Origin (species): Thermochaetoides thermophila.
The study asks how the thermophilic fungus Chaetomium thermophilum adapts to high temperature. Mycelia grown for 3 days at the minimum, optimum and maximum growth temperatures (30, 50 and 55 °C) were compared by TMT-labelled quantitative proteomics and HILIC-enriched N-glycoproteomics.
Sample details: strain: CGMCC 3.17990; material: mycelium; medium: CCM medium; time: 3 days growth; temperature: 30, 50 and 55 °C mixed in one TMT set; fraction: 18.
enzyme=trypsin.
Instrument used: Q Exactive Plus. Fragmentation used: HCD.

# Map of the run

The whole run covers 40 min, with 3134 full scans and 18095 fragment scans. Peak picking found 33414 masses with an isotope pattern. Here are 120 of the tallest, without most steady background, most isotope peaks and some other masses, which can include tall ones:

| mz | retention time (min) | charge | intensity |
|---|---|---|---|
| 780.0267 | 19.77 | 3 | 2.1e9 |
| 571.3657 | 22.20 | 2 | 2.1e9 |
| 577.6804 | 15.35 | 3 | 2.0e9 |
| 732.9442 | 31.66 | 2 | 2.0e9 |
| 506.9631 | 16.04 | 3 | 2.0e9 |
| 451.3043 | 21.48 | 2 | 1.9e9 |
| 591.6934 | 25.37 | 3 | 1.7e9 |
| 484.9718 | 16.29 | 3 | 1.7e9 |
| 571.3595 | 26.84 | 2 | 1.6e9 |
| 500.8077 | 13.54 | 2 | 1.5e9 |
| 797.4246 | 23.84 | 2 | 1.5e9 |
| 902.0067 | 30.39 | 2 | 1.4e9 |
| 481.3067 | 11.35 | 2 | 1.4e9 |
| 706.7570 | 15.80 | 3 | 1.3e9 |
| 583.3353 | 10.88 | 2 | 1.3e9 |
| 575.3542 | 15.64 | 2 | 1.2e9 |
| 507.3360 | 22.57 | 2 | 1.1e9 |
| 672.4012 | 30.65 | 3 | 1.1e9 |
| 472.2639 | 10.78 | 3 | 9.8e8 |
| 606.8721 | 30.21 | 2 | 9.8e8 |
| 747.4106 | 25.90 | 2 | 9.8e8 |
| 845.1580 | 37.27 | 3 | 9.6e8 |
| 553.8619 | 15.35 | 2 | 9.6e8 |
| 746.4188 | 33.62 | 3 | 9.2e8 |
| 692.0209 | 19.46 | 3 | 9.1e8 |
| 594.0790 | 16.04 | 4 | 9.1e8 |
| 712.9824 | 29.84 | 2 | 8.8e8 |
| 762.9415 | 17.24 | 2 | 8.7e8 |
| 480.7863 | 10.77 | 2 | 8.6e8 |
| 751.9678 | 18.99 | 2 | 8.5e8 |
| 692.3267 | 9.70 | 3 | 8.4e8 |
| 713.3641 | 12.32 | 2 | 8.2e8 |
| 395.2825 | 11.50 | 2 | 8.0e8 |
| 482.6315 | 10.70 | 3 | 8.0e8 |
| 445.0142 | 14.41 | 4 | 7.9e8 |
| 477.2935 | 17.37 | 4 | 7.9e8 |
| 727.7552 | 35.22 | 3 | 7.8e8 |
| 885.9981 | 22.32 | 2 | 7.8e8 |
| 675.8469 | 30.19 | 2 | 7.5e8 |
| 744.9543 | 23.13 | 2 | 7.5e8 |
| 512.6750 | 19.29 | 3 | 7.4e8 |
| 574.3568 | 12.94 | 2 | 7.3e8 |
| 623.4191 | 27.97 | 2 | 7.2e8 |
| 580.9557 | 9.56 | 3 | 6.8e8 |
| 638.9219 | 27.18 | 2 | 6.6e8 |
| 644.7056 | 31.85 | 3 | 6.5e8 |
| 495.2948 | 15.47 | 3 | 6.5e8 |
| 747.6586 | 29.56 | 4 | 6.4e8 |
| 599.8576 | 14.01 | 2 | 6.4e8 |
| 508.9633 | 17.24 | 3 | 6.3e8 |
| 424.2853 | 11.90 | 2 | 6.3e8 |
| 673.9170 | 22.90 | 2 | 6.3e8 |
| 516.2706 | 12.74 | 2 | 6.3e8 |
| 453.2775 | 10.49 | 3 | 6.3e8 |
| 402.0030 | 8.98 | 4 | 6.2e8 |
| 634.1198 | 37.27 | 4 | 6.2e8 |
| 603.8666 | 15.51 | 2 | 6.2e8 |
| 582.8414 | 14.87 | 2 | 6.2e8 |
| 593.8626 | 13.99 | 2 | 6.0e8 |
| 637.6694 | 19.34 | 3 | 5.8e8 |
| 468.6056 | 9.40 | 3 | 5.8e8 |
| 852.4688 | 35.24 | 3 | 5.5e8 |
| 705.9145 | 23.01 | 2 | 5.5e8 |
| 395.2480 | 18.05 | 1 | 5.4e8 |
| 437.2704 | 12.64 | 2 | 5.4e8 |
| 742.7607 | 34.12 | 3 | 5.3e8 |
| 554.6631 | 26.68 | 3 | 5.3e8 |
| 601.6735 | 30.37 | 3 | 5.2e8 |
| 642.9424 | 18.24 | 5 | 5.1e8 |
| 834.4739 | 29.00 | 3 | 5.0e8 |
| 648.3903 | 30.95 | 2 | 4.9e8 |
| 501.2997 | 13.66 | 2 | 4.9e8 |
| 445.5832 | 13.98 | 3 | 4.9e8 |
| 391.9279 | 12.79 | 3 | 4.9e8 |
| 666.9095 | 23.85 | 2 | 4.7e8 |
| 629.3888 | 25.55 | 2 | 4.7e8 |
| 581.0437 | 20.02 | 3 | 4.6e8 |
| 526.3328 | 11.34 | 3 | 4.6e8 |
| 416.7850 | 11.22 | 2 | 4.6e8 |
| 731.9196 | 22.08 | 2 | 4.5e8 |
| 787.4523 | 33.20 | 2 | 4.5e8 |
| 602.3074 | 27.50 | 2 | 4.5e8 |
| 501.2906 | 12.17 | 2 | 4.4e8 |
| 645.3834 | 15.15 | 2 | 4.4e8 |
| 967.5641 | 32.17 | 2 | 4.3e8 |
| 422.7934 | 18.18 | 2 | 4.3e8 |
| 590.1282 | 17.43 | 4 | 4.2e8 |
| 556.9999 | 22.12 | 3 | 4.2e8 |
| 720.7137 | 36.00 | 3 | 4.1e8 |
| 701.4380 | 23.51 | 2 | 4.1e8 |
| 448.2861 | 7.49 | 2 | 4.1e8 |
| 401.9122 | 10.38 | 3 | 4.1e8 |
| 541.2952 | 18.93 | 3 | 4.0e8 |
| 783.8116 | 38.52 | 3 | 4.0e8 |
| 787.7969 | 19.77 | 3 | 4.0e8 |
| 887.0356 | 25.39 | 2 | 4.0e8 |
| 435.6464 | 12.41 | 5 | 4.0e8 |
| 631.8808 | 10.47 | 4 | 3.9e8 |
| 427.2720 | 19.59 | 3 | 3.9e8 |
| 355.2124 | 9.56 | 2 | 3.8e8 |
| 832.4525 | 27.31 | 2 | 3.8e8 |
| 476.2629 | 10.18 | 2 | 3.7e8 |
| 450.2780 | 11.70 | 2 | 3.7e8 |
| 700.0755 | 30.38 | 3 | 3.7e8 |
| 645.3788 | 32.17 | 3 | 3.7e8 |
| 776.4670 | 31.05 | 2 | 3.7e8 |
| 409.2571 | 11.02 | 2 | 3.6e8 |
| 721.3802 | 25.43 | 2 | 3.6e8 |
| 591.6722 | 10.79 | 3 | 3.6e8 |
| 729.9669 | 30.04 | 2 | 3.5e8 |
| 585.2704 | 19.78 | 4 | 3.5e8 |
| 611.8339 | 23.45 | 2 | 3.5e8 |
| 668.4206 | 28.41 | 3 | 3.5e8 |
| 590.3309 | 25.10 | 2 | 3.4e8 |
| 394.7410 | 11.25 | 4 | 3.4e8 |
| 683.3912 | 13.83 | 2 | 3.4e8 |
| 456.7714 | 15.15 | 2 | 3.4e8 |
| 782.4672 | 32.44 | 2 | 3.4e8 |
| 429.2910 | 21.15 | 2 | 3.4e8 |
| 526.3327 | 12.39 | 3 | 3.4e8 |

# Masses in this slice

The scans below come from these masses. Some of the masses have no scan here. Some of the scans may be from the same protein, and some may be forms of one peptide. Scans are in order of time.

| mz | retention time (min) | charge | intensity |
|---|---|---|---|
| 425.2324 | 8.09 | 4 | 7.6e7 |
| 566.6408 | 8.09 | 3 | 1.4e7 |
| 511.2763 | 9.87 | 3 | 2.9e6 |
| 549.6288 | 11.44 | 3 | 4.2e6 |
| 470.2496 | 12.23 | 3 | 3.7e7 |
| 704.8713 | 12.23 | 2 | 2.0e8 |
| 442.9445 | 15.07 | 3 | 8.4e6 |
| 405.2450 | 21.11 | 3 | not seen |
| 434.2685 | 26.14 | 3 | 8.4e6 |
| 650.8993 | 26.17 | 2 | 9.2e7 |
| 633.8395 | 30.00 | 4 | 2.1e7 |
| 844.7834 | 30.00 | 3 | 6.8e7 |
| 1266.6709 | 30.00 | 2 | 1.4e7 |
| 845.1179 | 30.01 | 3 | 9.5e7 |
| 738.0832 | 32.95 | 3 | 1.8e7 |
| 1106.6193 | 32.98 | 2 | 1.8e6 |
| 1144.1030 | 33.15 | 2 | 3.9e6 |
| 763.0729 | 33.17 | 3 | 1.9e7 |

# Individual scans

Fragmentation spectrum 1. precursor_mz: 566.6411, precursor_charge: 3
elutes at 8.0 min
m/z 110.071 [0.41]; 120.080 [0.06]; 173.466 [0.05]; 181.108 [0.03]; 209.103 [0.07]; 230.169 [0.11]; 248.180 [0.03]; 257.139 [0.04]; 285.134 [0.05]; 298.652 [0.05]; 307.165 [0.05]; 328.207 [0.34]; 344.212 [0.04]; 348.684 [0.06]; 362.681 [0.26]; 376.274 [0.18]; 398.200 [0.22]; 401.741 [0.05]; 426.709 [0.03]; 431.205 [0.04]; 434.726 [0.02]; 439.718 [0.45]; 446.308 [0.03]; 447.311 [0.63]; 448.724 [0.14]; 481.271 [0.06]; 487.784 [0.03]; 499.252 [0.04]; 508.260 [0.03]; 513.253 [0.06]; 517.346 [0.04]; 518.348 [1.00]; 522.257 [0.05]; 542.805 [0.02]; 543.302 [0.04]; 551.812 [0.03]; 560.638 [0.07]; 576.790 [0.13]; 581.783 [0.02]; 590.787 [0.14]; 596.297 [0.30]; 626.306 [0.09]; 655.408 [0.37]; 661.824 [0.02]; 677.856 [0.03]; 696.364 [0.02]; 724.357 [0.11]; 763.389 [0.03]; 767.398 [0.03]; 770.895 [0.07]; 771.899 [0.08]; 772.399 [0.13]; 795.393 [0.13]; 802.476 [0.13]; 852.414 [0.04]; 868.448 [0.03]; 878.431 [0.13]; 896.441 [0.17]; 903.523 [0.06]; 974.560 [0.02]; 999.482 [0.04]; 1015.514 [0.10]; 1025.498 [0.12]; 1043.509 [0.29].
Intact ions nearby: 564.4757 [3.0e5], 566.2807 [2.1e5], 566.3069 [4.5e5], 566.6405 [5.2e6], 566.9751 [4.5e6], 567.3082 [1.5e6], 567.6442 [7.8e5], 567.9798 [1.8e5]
Interpretation: [TMT6plex]-NHDQATFHAAK[TMT6plex]
Confidence: 0.99
Source protein: C2H2-type domain-containing protein (CTHT_0063690, G0SEG7, Chaetomium thermophilum)
Ion assignments: 518.348: y3, 447.311: y2, 439.718: b6-H2O++, 110.071: imm H, 655.408: y4, 328.207: y4++, 596.297: b3, 1043.509: b7, 362.681: b4++, 398.200: b5++, 376.274: y1, 896.441: b6, 590.787: b8++, 448.724: b6++, 878.431: b6-H2O, 795.393: b5, 802.476: y5, 1025.498: b7-H2O, 230.169: tag ion, 724.357: b4, 1015.514: a7, 626.306: b9++, 209.103: HA internal, 560.638: precursor-H2O+++, 903.523: y6, 513.253: b7-H2O++, 481.271: b2, 120.080: imm F, 285.134: FH internal, 401.741: y5++, 298.652: b3++, 522.257: b7++, 344.212: b1, 257.139: FH-CO internal, 543.302: y8-NH3++, 677.856: y10++, 767.398: a5, 551.812: y8++, 181.108: HA-CO internal, 487.784: y7++, 868.448: a6, 661.824: b10++, 974.560: y7, 696.364: a4, 581.783: b8-H2O++, 542.805: y8-H2O++

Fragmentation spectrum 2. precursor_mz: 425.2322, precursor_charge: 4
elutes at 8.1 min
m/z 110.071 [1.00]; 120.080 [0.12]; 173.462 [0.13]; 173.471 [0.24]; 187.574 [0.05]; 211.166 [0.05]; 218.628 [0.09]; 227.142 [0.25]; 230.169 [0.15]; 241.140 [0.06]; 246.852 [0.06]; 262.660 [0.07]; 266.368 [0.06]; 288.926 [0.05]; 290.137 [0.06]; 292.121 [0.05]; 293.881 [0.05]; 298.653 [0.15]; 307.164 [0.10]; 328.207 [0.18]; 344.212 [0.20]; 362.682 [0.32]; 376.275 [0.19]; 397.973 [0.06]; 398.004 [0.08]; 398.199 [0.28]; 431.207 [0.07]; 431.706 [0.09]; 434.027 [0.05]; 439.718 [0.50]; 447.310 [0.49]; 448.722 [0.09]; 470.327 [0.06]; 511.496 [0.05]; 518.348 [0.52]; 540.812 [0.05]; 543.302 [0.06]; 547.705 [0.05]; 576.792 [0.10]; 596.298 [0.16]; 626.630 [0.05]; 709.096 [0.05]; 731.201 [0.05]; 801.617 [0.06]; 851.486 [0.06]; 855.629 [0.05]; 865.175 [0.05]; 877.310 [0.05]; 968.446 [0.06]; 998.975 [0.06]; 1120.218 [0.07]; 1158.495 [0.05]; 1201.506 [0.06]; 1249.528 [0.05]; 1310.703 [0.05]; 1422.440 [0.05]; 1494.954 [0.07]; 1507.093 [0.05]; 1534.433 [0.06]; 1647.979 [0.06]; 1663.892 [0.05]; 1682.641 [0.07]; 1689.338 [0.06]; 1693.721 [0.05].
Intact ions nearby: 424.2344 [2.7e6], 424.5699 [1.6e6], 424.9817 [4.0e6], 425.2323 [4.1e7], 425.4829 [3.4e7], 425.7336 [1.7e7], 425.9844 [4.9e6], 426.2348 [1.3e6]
Same neutral mass as scan 1, in a different charge state and at about the same time. Recurring here: scan 1's b3++, b4++, b5++, b6++, y1, y2, y3 and y4++.
Interpretation: [TMT6plex]-NHDQATFHAAK[TMT6plex]
Confidence: 0.99
Source protein: C2H2-type domain-containing protein (CTHT_0063690, G0SEG7, Chaetomium thermophilum)
Ion assignments: 110.071: imm H, 518.348: y3, 439.718: b6-H2O++, 447.310: y2, 362.682: b4++, 398.199: b5++, 344.212: b1, 376.275: y1, 328.207: y4++, 596.298: b3, 230.169: tag ion, 298.653: b3++, 120.080: imm F, 448.722: b6++, 290.137: b3-NH3++, 241.140: b2++, 543.302: y8-NH3++

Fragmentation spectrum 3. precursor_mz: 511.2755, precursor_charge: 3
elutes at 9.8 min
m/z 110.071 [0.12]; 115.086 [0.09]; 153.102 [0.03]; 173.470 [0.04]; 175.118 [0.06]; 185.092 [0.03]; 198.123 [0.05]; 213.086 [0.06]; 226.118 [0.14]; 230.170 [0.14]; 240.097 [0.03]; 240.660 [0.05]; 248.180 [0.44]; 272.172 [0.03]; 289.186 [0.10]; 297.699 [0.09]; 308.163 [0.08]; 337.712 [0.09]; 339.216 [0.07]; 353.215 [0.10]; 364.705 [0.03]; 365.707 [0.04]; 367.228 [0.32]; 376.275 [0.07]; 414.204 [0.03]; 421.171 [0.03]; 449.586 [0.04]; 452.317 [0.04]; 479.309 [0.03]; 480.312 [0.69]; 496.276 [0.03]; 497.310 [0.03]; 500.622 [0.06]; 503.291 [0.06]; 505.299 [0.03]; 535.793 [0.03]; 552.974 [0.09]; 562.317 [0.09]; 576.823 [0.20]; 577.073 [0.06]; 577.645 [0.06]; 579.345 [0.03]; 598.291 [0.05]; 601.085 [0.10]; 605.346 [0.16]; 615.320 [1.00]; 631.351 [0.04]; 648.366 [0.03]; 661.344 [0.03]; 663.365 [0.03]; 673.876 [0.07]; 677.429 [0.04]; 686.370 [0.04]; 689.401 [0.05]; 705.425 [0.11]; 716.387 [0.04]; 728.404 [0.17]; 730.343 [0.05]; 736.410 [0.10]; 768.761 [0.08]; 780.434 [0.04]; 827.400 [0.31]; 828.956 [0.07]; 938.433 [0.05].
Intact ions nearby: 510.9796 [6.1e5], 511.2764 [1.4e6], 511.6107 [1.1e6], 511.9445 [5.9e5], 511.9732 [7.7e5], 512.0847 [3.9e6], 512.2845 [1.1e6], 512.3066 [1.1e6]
Interpretation: [TMT6plex]-HLPQPDPQQSR
Confidence: 0.99
Source protein: mRNA-capping enzyme subunit beta (CTHT_0018180, G0S2R4, Chaetomium thermophilum)
Ion assignments: 615.320: y5, 480.312: b2, 367.228: b1, 827.400: y7, 226.118: PQ internal, 230.170: tag ion, 110.071: imm H, 705.425: b4, 353.215: b4++, 289.186: b3++, 308.163: y5++, 213.086: PD internal, 175.118: y1, 240.660: b2++, 198.123: PQ-CO internal, 730.343: y6, 938.433: y8-NH3, 598.291: y5-NH3, 452.317: a2, 677.429: a4, 185.092: PD-CO internal, 414.204: y7++

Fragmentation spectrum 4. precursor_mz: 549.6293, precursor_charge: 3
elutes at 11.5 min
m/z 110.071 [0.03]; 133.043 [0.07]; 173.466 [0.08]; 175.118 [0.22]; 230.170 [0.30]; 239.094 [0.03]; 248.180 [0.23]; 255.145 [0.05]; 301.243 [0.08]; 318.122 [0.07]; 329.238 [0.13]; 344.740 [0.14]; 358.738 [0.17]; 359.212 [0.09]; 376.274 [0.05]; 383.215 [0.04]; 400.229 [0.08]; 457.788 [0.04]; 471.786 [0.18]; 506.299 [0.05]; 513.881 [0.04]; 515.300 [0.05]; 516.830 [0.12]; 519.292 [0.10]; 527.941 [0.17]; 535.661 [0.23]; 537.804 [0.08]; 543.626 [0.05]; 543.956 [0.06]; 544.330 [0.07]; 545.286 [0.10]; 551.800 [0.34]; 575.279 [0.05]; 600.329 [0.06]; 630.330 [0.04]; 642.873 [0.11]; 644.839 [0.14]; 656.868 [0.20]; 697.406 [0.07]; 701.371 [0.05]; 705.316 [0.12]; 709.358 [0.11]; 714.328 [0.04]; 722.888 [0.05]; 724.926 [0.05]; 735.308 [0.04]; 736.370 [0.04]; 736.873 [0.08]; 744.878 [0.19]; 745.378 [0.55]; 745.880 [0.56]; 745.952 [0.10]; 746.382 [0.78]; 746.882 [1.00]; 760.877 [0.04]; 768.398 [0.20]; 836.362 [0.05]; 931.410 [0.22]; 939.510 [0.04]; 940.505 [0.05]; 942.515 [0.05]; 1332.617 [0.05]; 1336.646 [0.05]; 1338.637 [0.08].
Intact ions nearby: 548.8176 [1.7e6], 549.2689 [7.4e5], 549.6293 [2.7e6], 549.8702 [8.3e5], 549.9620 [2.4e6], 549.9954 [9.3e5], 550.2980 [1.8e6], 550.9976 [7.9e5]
Interpretation: [TMT6plex]-EK[TMT6plex]PEC[Carbamidomethyl]PLC[Carbamidomethyl]R
Confidence: 0.99
Source protein: RING-type E3 ubiquitin transferase (CTHT_0056730, G0SCC5, Chaetomium thermophilum)
Ion assignments: 551.800: b5++, 230.170: tag ion, 931.410: y7, 175.118: y1, 656.868: b7++, 471.786: b4++, 358.738: b2++, 644.839: y8++, 705.316: y5, 545.286: y4, 359.212: b1, 133.043: imm C(cam), 318.122: y2-NH3, 600.329: b6++, 543.956: precursor-NH3+++, 543.626: precursor-H2O+++

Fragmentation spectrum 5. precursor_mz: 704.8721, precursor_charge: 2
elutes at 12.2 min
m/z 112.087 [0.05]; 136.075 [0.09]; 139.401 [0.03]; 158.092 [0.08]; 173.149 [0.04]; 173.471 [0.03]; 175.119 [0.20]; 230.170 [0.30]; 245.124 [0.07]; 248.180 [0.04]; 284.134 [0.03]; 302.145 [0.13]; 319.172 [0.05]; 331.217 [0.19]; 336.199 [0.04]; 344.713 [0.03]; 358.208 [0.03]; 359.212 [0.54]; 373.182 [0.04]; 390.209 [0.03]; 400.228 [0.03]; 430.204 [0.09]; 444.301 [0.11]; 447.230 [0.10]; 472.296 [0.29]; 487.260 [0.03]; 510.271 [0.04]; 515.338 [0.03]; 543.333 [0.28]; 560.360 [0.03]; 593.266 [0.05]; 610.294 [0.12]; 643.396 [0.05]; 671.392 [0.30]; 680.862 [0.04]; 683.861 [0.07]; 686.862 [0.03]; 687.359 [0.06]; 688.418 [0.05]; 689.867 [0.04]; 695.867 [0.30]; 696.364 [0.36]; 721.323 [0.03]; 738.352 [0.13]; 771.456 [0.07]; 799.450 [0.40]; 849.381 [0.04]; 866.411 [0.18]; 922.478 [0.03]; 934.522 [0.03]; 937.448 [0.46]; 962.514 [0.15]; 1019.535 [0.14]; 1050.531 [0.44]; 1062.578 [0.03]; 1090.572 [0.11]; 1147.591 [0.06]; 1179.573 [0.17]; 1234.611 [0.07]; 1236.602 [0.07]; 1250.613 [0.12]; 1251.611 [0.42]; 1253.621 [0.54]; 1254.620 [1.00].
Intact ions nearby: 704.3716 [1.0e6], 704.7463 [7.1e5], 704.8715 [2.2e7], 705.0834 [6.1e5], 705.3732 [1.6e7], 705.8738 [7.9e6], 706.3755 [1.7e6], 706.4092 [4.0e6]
Interpretation: [TMT6plex]-EIAQQYGAGSR
Confidence: 0.99
Source protein: acetyl-CoA C-acetyltransferase (CTHT_0034340, G0S665, Chaetomium thermophilum)
Ion assignments: 359.212: b1, 937.448: y9, 1050.531: y10, 799.450: b5, 696.364: precursor-NH3++, 230.170: tag ion, 695.867: precursor-H2O++, 671.392: b4, 472.296: b2, 543.333: b3, 175.119: y1, 331.217: a1, 866.411: y8, 962.514: b6, 1019.535: b7, 738.352: y7, 302.145: y3-NH3, 610.294: y6, 1090.572: b8, 444.301: a2, 447.230: y5, 136.075: imm Y, 430.204: y5-NH3, 158.092: y1-NH3, 245.124: y2-NH3, 771.456: a5, 1147.591: b9, 593.266: y6-NH3, 643.396: a4, 319.172: y3, 112.087: imm R-NH3, 373.182: y4-NH3, 849.381: y8-NH3, 721.323: y7-NH3, 515.338: a3, 934.522: a6, 390.209: y4, 1062.578: a8

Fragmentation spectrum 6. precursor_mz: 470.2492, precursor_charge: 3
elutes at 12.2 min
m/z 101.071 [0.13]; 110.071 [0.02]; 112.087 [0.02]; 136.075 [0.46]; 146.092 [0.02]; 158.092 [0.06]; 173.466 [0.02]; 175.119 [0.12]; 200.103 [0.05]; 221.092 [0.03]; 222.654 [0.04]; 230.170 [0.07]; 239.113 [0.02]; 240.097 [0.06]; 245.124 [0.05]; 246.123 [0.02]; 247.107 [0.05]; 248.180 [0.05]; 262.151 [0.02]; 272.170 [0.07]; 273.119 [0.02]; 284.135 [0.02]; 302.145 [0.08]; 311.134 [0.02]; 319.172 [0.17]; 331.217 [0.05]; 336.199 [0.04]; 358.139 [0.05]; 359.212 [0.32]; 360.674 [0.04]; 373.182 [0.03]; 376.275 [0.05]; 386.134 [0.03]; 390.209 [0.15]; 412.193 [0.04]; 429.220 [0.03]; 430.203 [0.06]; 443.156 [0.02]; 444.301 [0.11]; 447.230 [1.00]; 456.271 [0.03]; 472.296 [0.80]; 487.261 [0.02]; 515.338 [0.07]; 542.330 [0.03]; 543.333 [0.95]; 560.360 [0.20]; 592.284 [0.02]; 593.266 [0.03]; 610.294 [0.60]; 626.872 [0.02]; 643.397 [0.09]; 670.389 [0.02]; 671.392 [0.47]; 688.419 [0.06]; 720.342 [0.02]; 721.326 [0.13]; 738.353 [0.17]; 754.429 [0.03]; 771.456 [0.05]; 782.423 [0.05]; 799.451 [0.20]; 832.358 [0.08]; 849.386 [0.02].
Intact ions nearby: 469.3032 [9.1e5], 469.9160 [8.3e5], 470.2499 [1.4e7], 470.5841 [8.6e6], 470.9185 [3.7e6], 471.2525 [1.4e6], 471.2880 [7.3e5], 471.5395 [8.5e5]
Same neutral mass as scan 5, in a different charge state and at about the same time. The peaks in common include that scan's b4, b5, y1, y3, y4, y5, y6 and y7.
Interpretation: [TMT6plex]-EIAQQYGAGSR
Confidence: 0.99
Source protein: acetyl-CoA C-acetyltransferase (CTHT_0034340, G0S665, Chaetomium thermophilum)
Ion assignments: 447.230: y5, 543.333: b3, 472.296: b2, 610.294: y6, 671.392: b4, 136.075: imm Y, 359.212: b1, 799.451: b5, 738.353: y7, 319.172: y3, 390.209: y4, 101.071: imm Q, 721.326: y7-NH3, 175.119: y1, 444.301: a2, 643.397: a4, 302.145: y3-NH3, 230.170: tag ion, 515.338: a3, 158.092: y1-NH3, 430.203: y5-NH3, 782.423: b5-NH3, 245.124: y2-NH3, 771.456: a5, 331.217: a1, 200.103: AQ internal, 360.674: y7-H2O++, 221.092: YG internal, 593.266: y6-NH3, 373.182: y4-NH3, 429.220: y5-H2O, 720.342: y7-H2O, 262.151: y2, 112.087: imm R-NH3, 849.386: y8-NH3, 592.284: y6-H2O, 273.119: GAGS internal

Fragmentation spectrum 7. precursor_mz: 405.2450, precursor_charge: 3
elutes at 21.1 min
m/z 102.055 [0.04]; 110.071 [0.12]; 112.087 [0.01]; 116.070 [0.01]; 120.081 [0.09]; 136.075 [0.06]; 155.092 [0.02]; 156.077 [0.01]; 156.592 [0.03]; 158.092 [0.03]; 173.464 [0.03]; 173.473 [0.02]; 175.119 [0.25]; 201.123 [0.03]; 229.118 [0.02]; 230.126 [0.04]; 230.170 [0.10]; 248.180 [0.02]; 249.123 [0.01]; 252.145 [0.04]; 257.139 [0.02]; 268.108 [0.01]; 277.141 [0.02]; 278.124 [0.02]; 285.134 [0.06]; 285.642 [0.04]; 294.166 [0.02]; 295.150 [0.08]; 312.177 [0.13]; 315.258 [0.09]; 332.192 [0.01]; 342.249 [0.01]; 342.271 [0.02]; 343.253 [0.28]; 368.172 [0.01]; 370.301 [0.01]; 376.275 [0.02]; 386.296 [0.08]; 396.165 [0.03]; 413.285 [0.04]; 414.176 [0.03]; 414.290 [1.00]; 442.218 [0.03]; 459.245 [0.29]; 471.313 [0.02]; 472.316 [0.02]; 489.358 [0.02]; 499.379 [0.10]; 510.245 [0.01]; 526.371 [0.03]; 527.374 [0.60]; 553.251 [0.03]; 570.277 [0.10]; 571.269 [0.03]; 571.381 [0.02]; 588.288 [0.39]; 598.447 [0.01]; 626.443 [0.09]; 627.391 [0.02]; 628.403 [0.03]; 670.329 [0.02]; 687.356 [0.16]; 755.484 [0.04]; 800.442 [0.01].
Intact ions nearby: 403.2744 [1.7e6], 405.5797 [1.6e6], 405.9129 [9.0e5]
Interpretation: [TMT6plex]-IAIVEFHR
Confidence: 0.99
Source protein: RNA binding protein (CTHT_0014120, G0S1M4, Chaetomium thermophilum)
Ion assignments: 414.290: b2, 527.374: b3, 588.288: y4, 459.245: y3, 343.253: b1, 175.119: y1, 687.356: y5, 312.177: y2, 110.071: imm H, 499.379: a3, 230.170: tag ion, 570.277: y4-H2O, 626.443: b4, 120.081: imm F, 315.258: a1, 386.296: a2, 295.150: y2-NH3, 285.134: FH internal, 755.484: b5, 102.055: imm E, 285.642: y4-H2O++, 230.126: y3++, 414.176: EFH internal, 442.218: y3-NH3, 158.092: y1-NH3, 201.123: VE-CO internal, 396.165: EFH-H2O internal, 156.592: y2++, 229.118: VE internal, 257.139: FH-CO internal, 294.166: y2-H2O, 670.329: y5-NH3, 112.087: imm R-NH3, 598.447: a4, 800.442: y6

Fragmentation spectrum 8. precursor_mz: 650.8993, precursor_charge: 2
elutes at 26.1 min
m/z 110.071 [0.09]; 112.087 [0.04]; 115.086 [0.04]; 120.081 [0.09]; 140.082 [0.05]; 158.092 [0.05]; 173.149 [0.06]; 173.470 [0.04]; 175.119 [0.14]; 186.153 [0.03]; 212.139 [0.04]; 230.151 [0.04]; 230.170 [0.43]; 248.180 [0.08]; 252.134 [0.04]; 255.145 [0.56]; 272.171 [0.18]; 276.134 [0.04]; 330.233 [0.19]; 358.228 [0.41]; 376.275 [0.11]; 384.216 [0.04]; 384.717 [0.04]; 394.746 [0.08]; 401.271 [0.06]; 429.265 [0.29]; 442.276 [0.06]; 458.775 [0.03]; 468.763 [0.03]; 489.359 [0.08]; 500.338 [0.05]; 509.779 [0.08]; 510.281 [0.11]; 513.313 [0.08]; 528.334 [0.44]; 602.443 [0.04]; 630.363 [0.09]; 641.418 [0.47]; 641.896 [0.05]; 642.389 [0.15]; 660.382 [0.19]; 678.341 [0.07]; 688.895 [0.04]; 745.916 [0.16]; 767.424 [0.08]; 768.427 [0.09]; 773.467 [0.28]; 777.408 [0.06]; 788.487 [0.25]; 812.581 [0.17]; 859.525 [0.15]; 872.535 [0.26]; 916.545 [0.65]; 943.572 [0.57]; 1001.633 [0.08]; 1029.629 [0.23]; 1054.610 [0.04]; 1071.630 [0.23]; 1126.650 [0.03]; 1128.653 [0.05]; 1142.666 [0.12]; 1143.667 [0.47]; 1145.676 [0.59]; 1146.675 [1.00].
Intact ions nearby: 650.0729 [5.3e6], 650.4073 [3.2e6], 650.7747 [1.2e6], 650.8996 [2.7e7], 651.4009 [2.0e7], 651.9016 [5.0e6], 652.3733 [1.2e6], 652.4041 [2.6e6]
Interpretation: [TMT6plex]-QAVIFAGLPR
Confidence: 0.99
Source protein: acetyl-CoA C-acetyltransferase (CTHT_0034340, G0S665, Chaetomium thermophilum)
Ion assignments: 916.545: b7, 943.572: y9, 255.145: y2-NH3, 641.418: b4, 528.334: b3, 230.170: tag ion, 358.228: b1, 429.265: b2, 773.467: y7, 872.535: y8, 788.487: b5, 1029.629: b8, 660.382: y6, 330.233: a1, 272.171: y2, 859.525: b6, 642.389: precursor-NH3++, 175.119: y1, 120.081: imm F, 1001.633: a8, 513.313: y5, 442.276: y4, 401.271: a2, 500.338: a3, 158.092: y1-NH3, 641.896: precursor-H2O++, 276.134: FAG internal, 112.087: imm R-NH3
Another precursor seems to contribute: [TMT6plex]-ADITHPATVPLLLK[TMT6plex] (3+), giving 376.275: y1, 489.359: y2, 602.443: y3, 630.363: b4, 767.424: b5, 812.581: y5

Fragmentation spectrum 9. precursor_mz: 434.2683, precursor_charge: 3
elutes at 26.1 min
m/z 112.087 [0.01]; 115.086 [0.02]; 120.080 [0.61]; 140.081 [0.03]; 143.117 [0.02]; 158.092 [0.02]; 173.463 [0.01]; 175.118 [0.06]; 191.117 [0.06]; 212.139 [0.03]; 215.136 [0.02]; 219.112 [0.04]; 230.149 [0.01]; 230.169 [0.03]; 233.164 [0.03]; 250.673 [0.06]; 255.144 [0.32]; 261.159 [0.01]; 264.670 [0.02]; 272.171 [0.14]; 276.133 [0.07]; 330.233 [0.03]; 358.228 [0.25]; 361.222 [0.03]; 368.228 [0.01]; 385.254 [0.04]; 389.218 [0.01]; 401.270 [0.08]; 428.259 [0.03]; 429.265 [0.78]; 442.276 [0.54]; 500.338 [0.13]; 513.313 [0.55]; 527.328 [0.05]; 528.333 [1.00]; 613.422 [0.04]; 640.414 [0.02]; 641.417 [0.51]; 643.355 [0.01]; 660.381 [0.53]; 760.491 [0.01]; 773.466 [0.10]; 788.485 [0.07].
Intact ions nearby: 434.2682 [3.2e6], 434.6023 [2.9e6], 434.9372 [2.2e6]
The same neutral mass as scan 8, at another charge and at about the same time. Recurring here: that scan's b4, b5, y1, y2, y4, y5, y6 and y7.
Interpretation: [TMT6plex]-QAVIFAGLPR
Confidence: 0.99
Source protein: acetyl-CoA C-acetyltransferase (CTHT_0034340, G0S665, Chaetomium thermophilum)
Ion assignments: 528.333: b3, 429.265: b2, 120.080: imm F, 513.313: y5, 442.276: y4, 660.381: y6, 641.417: b4, 255.144: y2-NH3, 358.228: b1, 272.171: y2, 500.338: a3, 773.466: y7, 401.270: a2, 276.133: FAG internal, 788.485: b5, 175.118: y1, 191.117: FA-CO internal, 613.422: a4, 219.112: FA internal, 385.254: y3, 330.233: a1, 230.169: tag ion, 233.164: IF-CO internal, 158.092: y1-NH3, 112.087: imm R-NH3, 368.228: y3-NH3, 261.159: IF internal, 760.491: a5, 389.218: IFAG internal, 643.355: y6-NH3

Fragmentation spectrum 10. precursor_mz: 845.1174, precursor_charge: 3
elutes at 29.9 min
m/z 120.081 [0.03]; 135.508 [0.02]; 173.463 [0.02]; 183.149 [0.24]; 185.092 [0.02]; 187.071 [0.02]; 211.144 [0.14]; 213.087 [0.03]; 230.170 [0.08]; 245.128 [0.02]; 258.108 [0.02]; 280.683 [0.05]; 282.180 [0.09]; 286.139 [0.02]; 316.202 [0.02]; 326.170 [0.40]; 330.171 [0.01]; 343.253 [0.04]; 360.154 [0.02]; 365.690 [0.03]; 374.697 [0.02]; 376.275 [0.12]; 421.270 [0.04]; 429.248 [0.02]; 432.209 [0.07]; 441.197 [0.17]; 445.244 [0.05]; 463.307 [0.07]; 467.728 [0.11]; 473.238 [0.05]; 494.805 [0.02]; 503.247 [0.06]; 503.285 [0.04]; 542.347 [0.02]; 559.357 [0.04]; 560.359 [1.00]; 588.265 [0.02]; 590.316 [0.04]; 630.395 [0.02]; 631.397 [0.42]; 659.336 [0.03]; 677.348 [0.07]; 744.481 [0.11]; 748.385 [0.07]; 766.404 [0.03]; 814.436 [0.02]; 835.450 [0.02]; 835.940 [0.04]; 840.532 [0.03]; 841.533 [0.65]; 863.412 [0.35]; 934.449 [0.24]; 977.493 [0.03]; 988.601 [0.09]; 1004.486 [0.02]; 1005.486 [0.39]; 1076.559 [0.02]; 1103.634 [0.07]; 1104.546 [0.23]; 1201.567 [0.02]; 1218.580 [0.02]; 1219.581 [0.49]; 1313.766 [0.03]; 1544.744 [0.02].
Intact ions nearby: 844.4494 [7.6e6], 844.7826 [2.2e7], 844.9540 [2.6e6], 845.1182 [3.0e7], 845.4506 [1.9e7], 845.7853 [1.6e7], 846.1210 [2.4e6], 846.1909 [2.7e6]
Interpretation: [TMT6plex]-IC[Carbamidomethyl]SSADAAVDPIDFPIAPSK[TMT6plex] via the M+1 peak
Confidence: 0.99
Source protein: acetyl-CoA C-acetyltransferase (CTHT_0034340, G0S665, Chaetomium thermophilum)
Ion assignments: 560.359: y3, 841.533: y6, 1219.581: b10, 631.397: y4, 326.170: DPI internal, 1005.486: b8, 863.412: b6, 934.449: b7, 183.149: PI-CO internal, 1104.546: b9, 441.197: DPID internal, 211.144: PI internal, 376.275: y1, 744.481: y5, 988.601: y7, 282.180: PIA internal, 230.170: tag ion, 1103.634: y8, 748.385: b5, 677.348: b4, 463.307: y2, 280.683: y3++, 473.238: PIDF internal, 343.253: b1, 590.316: b3, 421.270: y6++, 503.285: b2, 213.087: DP internal, 120.081: imm F, 977.493: a8, 1313.766: y10, 659.336: b4-H2O, 185.092: PS internal, 286.139: AVD internal, 429.248: FPIA internal, 316.202: y4++, 1076.559: a9, 245.128: FP internal, 187.071: AD internal, 1544.744: b13, 542.347: y3-H2O, 1201.567: b10-H2O, 258.108: ADA internal, 494.805: y7++, 360.154: DFP internal

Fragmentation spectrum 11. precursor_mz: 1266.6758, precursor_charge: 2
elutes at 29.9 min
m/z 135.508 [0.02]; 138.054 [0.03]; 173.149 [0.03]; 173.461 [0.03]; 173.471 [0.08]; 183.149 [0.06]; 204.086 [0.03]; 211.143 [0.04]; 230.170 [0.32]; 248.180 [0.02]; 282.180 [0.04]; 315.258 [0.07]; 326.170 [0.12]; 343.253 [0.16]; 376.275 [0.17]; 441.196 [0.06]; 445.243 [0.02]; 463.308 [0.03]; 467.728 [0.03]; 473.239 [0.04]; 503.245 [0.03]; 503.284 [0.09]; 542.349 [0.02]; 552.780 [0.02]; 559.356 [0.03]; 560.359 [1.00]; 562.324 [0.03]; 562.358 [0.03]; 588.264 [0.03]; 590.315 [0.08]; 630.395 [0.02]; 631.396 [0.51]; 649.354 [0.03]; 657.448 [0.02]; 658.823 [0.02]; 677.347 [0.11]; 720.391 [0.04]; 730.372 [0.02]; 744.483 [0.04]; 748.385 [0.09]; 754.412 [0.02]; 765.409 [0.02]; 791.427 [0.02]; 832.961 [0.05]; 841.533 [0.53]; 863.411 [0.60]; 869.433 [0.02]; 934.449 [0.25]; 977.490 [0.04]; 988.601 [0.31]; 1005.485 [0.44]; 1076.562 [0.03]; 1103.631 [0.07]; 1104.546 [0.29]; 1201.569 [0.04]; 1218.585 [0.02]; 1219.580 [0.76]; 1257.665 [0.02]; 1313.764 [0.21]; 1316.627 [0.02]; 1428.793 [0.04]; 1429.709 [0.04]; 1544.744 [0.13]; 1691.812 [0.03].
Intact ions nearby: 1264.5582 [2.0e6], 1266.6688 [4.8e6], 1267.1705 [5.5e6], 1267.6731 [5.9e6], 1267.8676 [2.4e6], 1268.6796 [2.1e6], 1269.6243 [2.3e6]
Interpretation: [TMT6plex]-IC[Carbamidomethyl]SSADAAVDPIDFPIAPSK[TMT6plex]
Confidence: 0.99
Source protein: acetyl-CoA C-acetyltransferase (CTHT_0034340, G0S665, Chaetomium thermophilum)
Ion assignments: 560.359: y3, 1219.580: b10, 863.411: b6, 841.533: y6, 631.396: y4, 1005.485: b8, 230.170: tag ion, 988.601: y7, 1104.546: b9, 934.449: b7, 1313.764: y10, 376.275: y1, 343.253: b1, 1544.744: b13, 326.170: DPI internal, 677.347: b4, 748.385: b5, 503.284: b2, 590.315: b3, 315.258: a1, 1103.631: y8, 441.196: DPID internal, 183.149: PI-CO internal, 720.391: a5, 1429.709: b12, 1201.569: b10-H2O, 282.180: PIA internal, 473.239: PIDF internal, 1428.793: y11, 977.490: a8, 211.143: PI internal, 744.483: y5, 463.308: y2, 1076.562: a9, 562.324: a3, 649.354: a4, 1691.812: b14, 1316.627: b11, 1257.665: precursor-H2O++, 542.349: y3-H2O, 730.372: b5-H2O

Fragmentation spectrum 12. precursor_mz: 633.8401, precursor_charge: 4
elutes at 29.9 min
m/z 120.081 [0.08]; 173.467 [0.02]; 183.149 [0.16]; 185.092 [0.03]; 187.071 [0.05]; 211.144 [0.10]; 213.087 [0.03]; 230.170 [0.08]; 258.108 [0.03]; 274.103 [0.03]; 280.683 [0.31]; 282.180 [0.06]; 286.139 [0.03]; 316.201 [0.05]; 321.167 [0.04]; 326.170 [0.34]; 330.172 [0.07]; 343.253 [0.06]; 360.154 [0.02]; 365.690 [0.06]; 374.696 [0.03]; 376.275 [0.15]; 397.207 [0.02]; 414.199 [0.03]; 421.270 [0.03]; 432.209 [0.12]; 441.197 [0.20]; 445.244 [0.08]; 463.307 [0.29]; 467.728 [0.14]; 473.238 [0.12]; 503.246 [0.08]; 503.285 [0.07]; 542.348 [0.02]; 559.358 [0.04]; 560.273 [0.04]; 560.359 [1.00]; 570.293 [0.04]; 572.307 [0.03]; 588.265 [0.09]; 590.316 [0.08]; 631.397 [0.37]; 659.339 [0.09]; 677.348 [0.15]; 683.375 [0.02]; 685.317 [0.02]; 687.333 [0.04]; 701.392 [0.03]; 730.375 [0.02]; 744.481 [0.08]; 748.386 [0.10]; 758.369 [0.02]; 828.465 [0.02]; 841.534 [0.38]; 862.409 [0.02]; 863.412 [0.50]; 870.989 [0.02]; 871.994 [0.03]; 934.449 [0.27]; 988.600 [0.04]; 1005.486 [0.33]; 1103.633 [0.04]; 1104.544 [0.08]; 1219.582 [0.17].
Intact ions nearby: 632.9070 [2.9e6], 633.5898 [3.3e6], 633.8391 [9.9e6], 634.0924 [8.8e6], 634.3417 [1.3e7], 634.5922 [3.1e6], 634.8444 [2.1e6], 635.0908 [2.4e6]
The same neutral mass as scan 11, at another charge and at about the same time. Shared peaks include scan 11's y1, y2, y3, y4, y5, y6, y7 and y8.
Interpretation: [TMT6plex]-IC[Carbamidomethyl]SSADAAVDPIDFPIAPSK[TMT6plex]
Confidence: 0.99
Source protein: acetyl-CoA C-acetyltransferase (CTHT_0034340, G0S665, Chaetomium thermophilum)
Ion assignments: 560.359: y3, 863.412: b6, 841.534: y6, 631.397: y4, 326.170: DPI internal, 1005.486: b8, 280.683: y3++, 463.307: y2, 934.449: b7, 441.197: DPID internal, 1219.582: b10, 183.149: PI-CO internal, 677.348: b4, 376.275: y1, 473.238: PIDF internal, 748.386: b5, 211.144: PI internal, 659.339: b4-H2O, 1104.544: b9, 230.170: tag ion, 590.316: b3, 744.481: y5, 120.081: imm F, 503.285: b2, 282.180: PIA internal, 343.253: b1, 316.201: y4++, 187.071: AD internal, 988.600: y7, 570.293: PIDFP internal, 1103.633: y8, 421.270: y6++, 258.108: ADA internal, 213.087: DP internal, 185.092: PS internal, 274.103: SAD internal, 572.307: b3-H2O, 286.139: AVD internal, 683.375: PIDFPI internal, 360.154: DFP internal, 542.348: y3-H2O, 730.375: b5-H2O

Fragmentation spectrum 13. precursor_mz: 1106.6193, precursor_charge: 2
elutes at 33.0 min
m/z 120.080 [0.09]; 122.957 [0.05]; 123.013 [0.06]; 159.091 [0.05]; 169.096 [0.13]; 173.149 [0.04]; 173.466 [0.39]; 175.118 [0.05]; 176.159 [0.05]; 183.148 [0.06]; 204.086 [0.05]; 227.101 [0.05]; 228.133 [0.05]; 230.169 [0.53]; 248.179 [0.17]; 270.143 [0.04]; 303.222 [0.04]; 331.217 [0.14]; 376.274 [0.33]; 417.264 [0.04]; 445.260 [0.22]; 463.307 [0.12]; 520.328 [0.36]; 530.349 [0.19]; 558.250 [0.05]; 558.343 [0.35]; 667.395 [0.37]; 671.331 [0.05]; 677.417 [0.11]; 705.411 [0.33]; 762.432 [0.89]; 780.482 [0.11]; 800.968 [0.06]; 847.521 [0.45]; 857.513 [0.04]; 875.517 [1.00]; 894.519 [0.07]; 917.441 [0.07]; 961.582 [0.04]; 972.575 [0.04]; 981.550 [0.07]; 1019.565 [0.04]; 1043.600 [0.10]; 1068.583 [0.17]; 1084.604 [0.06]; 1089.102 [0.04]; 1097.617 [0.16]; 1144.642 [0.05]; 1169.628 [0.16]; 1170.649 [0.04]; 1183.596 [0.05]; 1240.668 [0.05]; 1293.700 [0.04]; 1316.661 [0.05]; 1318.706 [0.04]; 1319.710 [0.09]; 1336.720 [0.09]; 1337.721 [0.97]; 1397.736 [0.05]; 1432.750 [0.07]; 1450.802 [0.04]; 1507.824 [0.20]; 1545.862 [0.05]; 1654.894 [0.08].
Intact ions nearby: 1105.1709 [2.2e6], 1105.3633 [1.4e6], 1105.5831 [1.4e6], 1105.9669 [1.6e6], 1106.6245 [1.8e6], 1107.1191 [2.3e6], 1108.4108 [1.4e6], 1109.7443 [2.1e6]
Interpretation: [TMT6plex]-TNLFGLPATSSNIFGSK[TMT6plex]
Confidence: 0.99
Source protein: Nucleoporin NUP56 (NUP56, G0S8I1, Chaetomium thermophilum)
Ion assignments: 875.517: b6, 1337.721: y11, 762.432: b5, 230.169: tag ion, 847.521: a6, 667.395: y4, 520.328: y3, 558.343: b3, 376.274: y1, 705.411: b4, 445.260: b2, 1507.824: y13, 530.349: a3, 1068.583: y8, 1097.617: precursor-H2O++, 1169.628: y9, 331.217: b1, 169.096: PA internal, 463.307: y2, 677.417: a4, 780.482: y5, 1043.600: b8, 120.080: imm F, 1319.710: y11-H2O, 1654.894: y14, 981.550: y7, 894.519: y6, 1432.750: b12, 228.133: NL internal, 558.250: PATSSN internal, 1240.668: y10, 1144.642: b9, 270.143: PAT internal, 303.222: a1, 417.264: a2, 972.575: b7, 1450.802: y12, 857.513: b6-H2O, 1318.706: b11

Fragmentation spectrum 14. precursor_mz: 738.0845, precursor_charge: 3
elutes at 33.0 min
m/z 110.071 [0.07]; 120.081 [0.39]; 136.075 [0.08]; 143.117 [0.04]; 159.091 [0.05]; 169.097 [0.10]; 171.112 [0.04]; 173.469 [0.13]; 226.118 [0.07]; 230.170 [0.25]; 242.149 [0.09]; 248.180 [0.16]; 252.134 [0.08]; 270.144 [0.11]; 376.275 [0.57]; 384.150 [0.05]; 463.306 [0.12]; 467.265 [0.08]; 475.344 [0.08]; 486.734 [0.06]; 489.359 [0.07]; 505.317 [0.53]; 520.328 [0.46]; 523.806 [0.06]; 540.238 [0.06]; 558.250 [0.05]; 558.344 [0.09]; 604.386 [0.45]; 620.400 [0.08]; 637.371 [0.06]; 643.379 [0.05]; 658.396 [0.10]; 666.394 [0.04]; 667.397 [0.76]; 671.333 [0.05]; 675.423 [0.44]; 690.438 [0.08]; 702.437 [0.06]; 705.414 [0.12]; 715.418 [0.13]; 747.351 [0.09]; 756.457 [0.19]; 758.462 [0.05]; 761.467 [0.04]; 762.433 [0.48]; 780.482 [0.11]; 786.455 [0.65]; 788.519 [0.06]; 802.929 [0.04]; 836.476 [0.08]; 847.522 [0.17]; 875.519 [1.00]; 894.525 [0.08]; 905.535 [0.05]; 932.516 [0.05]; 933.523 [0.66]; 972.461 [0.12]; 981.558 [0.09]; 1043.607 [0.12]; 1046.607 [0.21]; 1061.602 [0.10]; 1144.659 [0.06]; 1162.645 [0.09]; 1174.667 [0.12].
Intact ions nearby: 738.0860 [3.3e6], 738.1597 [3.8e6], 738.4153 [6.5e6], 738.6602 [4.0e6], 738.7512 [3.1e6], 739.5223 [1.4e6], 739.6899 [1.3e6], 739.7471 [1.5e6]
Same neutral mass as scan 13, in a different charge state and at about the same time. Recurring here: scan 13's b9, y1, y2, y3, y4, y5, y6 and y7.
Interpretation: [TMT6plex]-TNLFGLPATSSNIFGSK[TMT6plex]
Confidence: 0.99
Source protein: Nucleoporin NUP56 (NUP56, G0S8I1, Chaetomium thermophilum)
Ion assignments: 875.519: b6, 667.397: y4, 376.275: y1, 762.433: b5, 520.328: y3, 120.081: imm F, 230.170: tag ion, 847.522: a6, 463.306: y2, 1043.607: b8, 705.414: b4, 780.482: y5, 270.144: PAT internal, 169.097: PA internal, 981.558: y7, 558.344: b3, 894.525: y6, 252.134: PAT-H2O internal, 1144.659: b9, 932.516: y16-H2O++, 558.250: PATSSN internal, 143.117: GL-CO internal, 171.112: GL internal
Another precursor seems to contribute: [TMT6plex]-IVTDGAFLQVDQSAITGESLAVEK[TMT6plex] (4+), giving 505.317: y2, 604.386: y3, 658.396: b4, 675.423: y4, 715.418: b5, 786.455: b6, 933.523: b7, 1046.607: b8, 1061.602: y8, 1162.645: y9, 1174.667: b9

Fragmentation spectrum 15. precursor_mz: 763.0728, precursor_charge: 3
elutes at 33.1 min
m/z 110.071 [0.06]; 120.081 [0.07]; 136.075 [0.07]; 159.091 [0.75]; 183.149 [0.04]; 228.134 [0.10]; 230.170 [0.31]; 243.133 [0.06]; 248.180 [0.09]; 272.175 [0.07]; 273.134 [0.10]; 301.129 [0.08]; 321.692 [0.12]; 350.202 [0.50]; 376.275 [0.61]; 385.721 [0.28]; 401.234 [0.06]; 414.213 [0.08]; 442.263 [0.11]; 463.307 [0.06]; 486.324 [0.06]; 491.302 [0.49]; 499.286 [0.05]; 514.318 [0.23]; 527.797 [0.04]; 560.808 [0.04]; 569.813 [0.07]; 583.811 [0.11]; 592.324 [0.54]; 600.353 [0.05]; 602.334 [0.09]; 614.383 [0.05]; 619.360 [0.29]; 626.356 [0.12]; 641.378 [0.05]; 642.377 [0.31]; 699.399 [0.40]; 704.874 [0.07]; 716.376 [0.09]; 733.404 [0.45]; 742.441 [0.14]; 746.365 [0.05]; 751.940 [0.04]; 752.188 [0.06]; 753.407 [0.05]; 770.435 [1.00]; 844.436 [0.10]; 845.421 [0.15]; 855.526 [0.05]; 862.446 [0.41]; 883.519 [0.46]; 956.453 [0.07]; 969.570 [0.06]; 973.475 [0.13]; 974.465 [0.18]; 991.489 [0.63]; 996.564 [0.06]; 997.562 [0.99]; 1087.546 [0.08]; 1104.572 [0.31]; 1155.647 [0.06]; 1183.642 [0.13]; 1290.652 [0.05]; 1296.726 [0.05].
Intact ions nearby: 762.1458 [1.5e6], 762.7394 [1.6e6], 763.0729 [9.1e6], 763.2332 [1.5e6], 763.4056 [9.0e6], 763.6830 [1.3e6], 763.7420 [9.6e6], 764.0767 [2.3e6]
Interpretation: [TMT6plex]-GGGLQGALNWLEENQDK[TMT6plex]
Confidence: 0.99
Source protein: C2H2-type domain-containing protein (CTHT_0063690, G0SEG7, Chaetomium thermophilum)
Ion assignments: 770.435: b7, 997.562: b9, 159.091: imm W, 991.489: y6, 376.275: y1, 491.302: y2, 883.519: b8, 733.404: y4, 862.446: y5, 699.399: b6, 230.170: tag ion, 642.377: b5, 1104.572: y7, 619.360: y3, 514.318: b4, 974.465: y6-NH3, 845.421: y5-NH3, 742.441: a7, 1183.642: b10, 973.475: y6-H2O, 273.134: NW-CO internal, 228.134: LN internal, 844.436: y5-H2O, 716.376: y4-NH3, 602.334: y3-NH3, 414.213: LNW internal, 301.129: NW internal, 1087.546: y7-NH3, 243.133: LE internal, 486.324: a4, 401.234: b3, 1155.647: a10, 969.570: a9, 1290.652: y8, 753.407: b7-NH3, 614.383: a5, 1296.726: b11, 855.526: a8

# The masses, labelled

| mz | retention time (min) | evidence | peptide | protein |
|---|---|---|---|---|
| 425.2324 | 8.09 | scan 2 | [TMT6plex]-NHDQATFHAAK[TMT6plex] | C2H2-type domain-containing protein (G0SEG7) |
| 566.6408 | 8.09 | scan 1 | [TMT6plex]-NHDQATFHAAK[TMT6plex] | C2H2-type domain-containing protein (G0SEG7) |
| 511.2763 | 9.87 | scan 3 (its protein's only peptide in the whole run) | [TMT6plex]-HLPQPDPQQSR | mRNA-capping enzyme subunit beta (G0S2R4) (rests on one peptide) |
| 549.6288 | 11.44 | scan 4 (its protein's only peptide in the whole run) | [TMT6plex]-EK[TMT6plex]PEC[Carbamidomethyl]PLC[Carbamidomethyl]R | RING-type E3 ubiquitin transferase (G0SCC5) (rests on one peptide) |
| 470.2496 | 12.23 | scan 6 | [TMT6plex]-EIAQQYGAGSR | acetyl-CoA C-acetyltransferase (G0S665) |
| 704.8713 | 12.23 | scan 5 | [TMT6plex]-EIAQQYGAGSR | acetyl-CoA C-acetyltransferase (G0S665) |
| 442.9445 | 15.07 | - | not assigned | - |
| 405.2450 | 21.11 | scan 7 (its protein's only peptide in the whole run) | [TMT6plex]-IAIVEFHR | RNA binding protein (G0S1M4) (rests on one peptide) |
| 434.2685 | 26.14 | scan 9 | [TMT6plex]-QAVIFAGLPR | acetyl-CoA C-acetyltransferase (G0S665) |
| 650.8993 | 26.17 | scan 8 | [TMT6plex]-QAVIFAGLPR | acetyl-CoA C-acetyltransferase (G0S665) |
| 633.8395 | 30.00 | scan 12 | [TMT6plex]-IC[Carbamidomethyl]SSADAAVDPIDFPIAPSK[TMT6plex] | acetyl-CoA C-acetyltransferase (G0S665) |
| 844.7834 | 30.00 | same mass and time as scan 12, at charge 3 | [TMT6plex]-IC[Carbamidomethyl]SSADAAVDPIDFPIAPSK[TMT6plex] | acetyl-CoA C-acetyltransferase (G0S665) |
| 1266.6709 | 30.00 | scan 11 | [TMT6plex]-IC[Carbamidomethyl]SSADAAVDPIDFPIAPSK[TMT6plex] | acetyl-CoA C-acetyltransferase (G0S665) |
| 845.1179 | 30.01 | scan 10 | [TMT6plex]-IC[Carbamidomethyl]SSADAAVDPIDFPIAPSK[TMT6plex] via the M+1 peak | acetyl-CoA C-acetyltransferase (G0S665) |
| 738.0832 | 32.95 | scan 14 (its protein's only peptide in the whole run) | [TMT6plex]-TNLFGLPATSSNIFGSK[TMT6plex] | NUP56 (rests on one peptide) |
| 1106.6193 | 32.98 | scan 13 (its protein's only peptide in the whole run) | [TMT6plex]-TNLFGLPATSSNIFGSK[TMT6plex] | NUP56 (rests on one peptide) |
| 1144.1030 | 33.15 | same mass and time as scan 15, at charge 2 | [TMT6plex]-GGGLQGALNWLEENQDK[TMT6plex] | C2H2-type domain-containing protein (G0SEG7) |
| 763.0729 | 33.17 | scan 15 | [TMT6plex]-GGGLQGALNWLEENQDK[TMT6plex] | C2H2-type domain-containing protein (G0SEG7) |

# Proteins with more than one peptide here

- Scans 1, 2 and 15: 2 peptides of C2H2-type domain-containing protein (CTHT_0063690, G0SEG7, Chaetomium thermophilum). These scans cover residues 26-42 and 87-97 of its 545 residues.
- Scans 5, 6, 8, 9, 10, 11 and 12: 3 peptides of acetyl-CoA C-acetyltransferase (CTHT_0034340, G0S665, Chaetomium thermophilum). These scans cover residues 100-109, 295-305 and 310-329 of its 428 residues.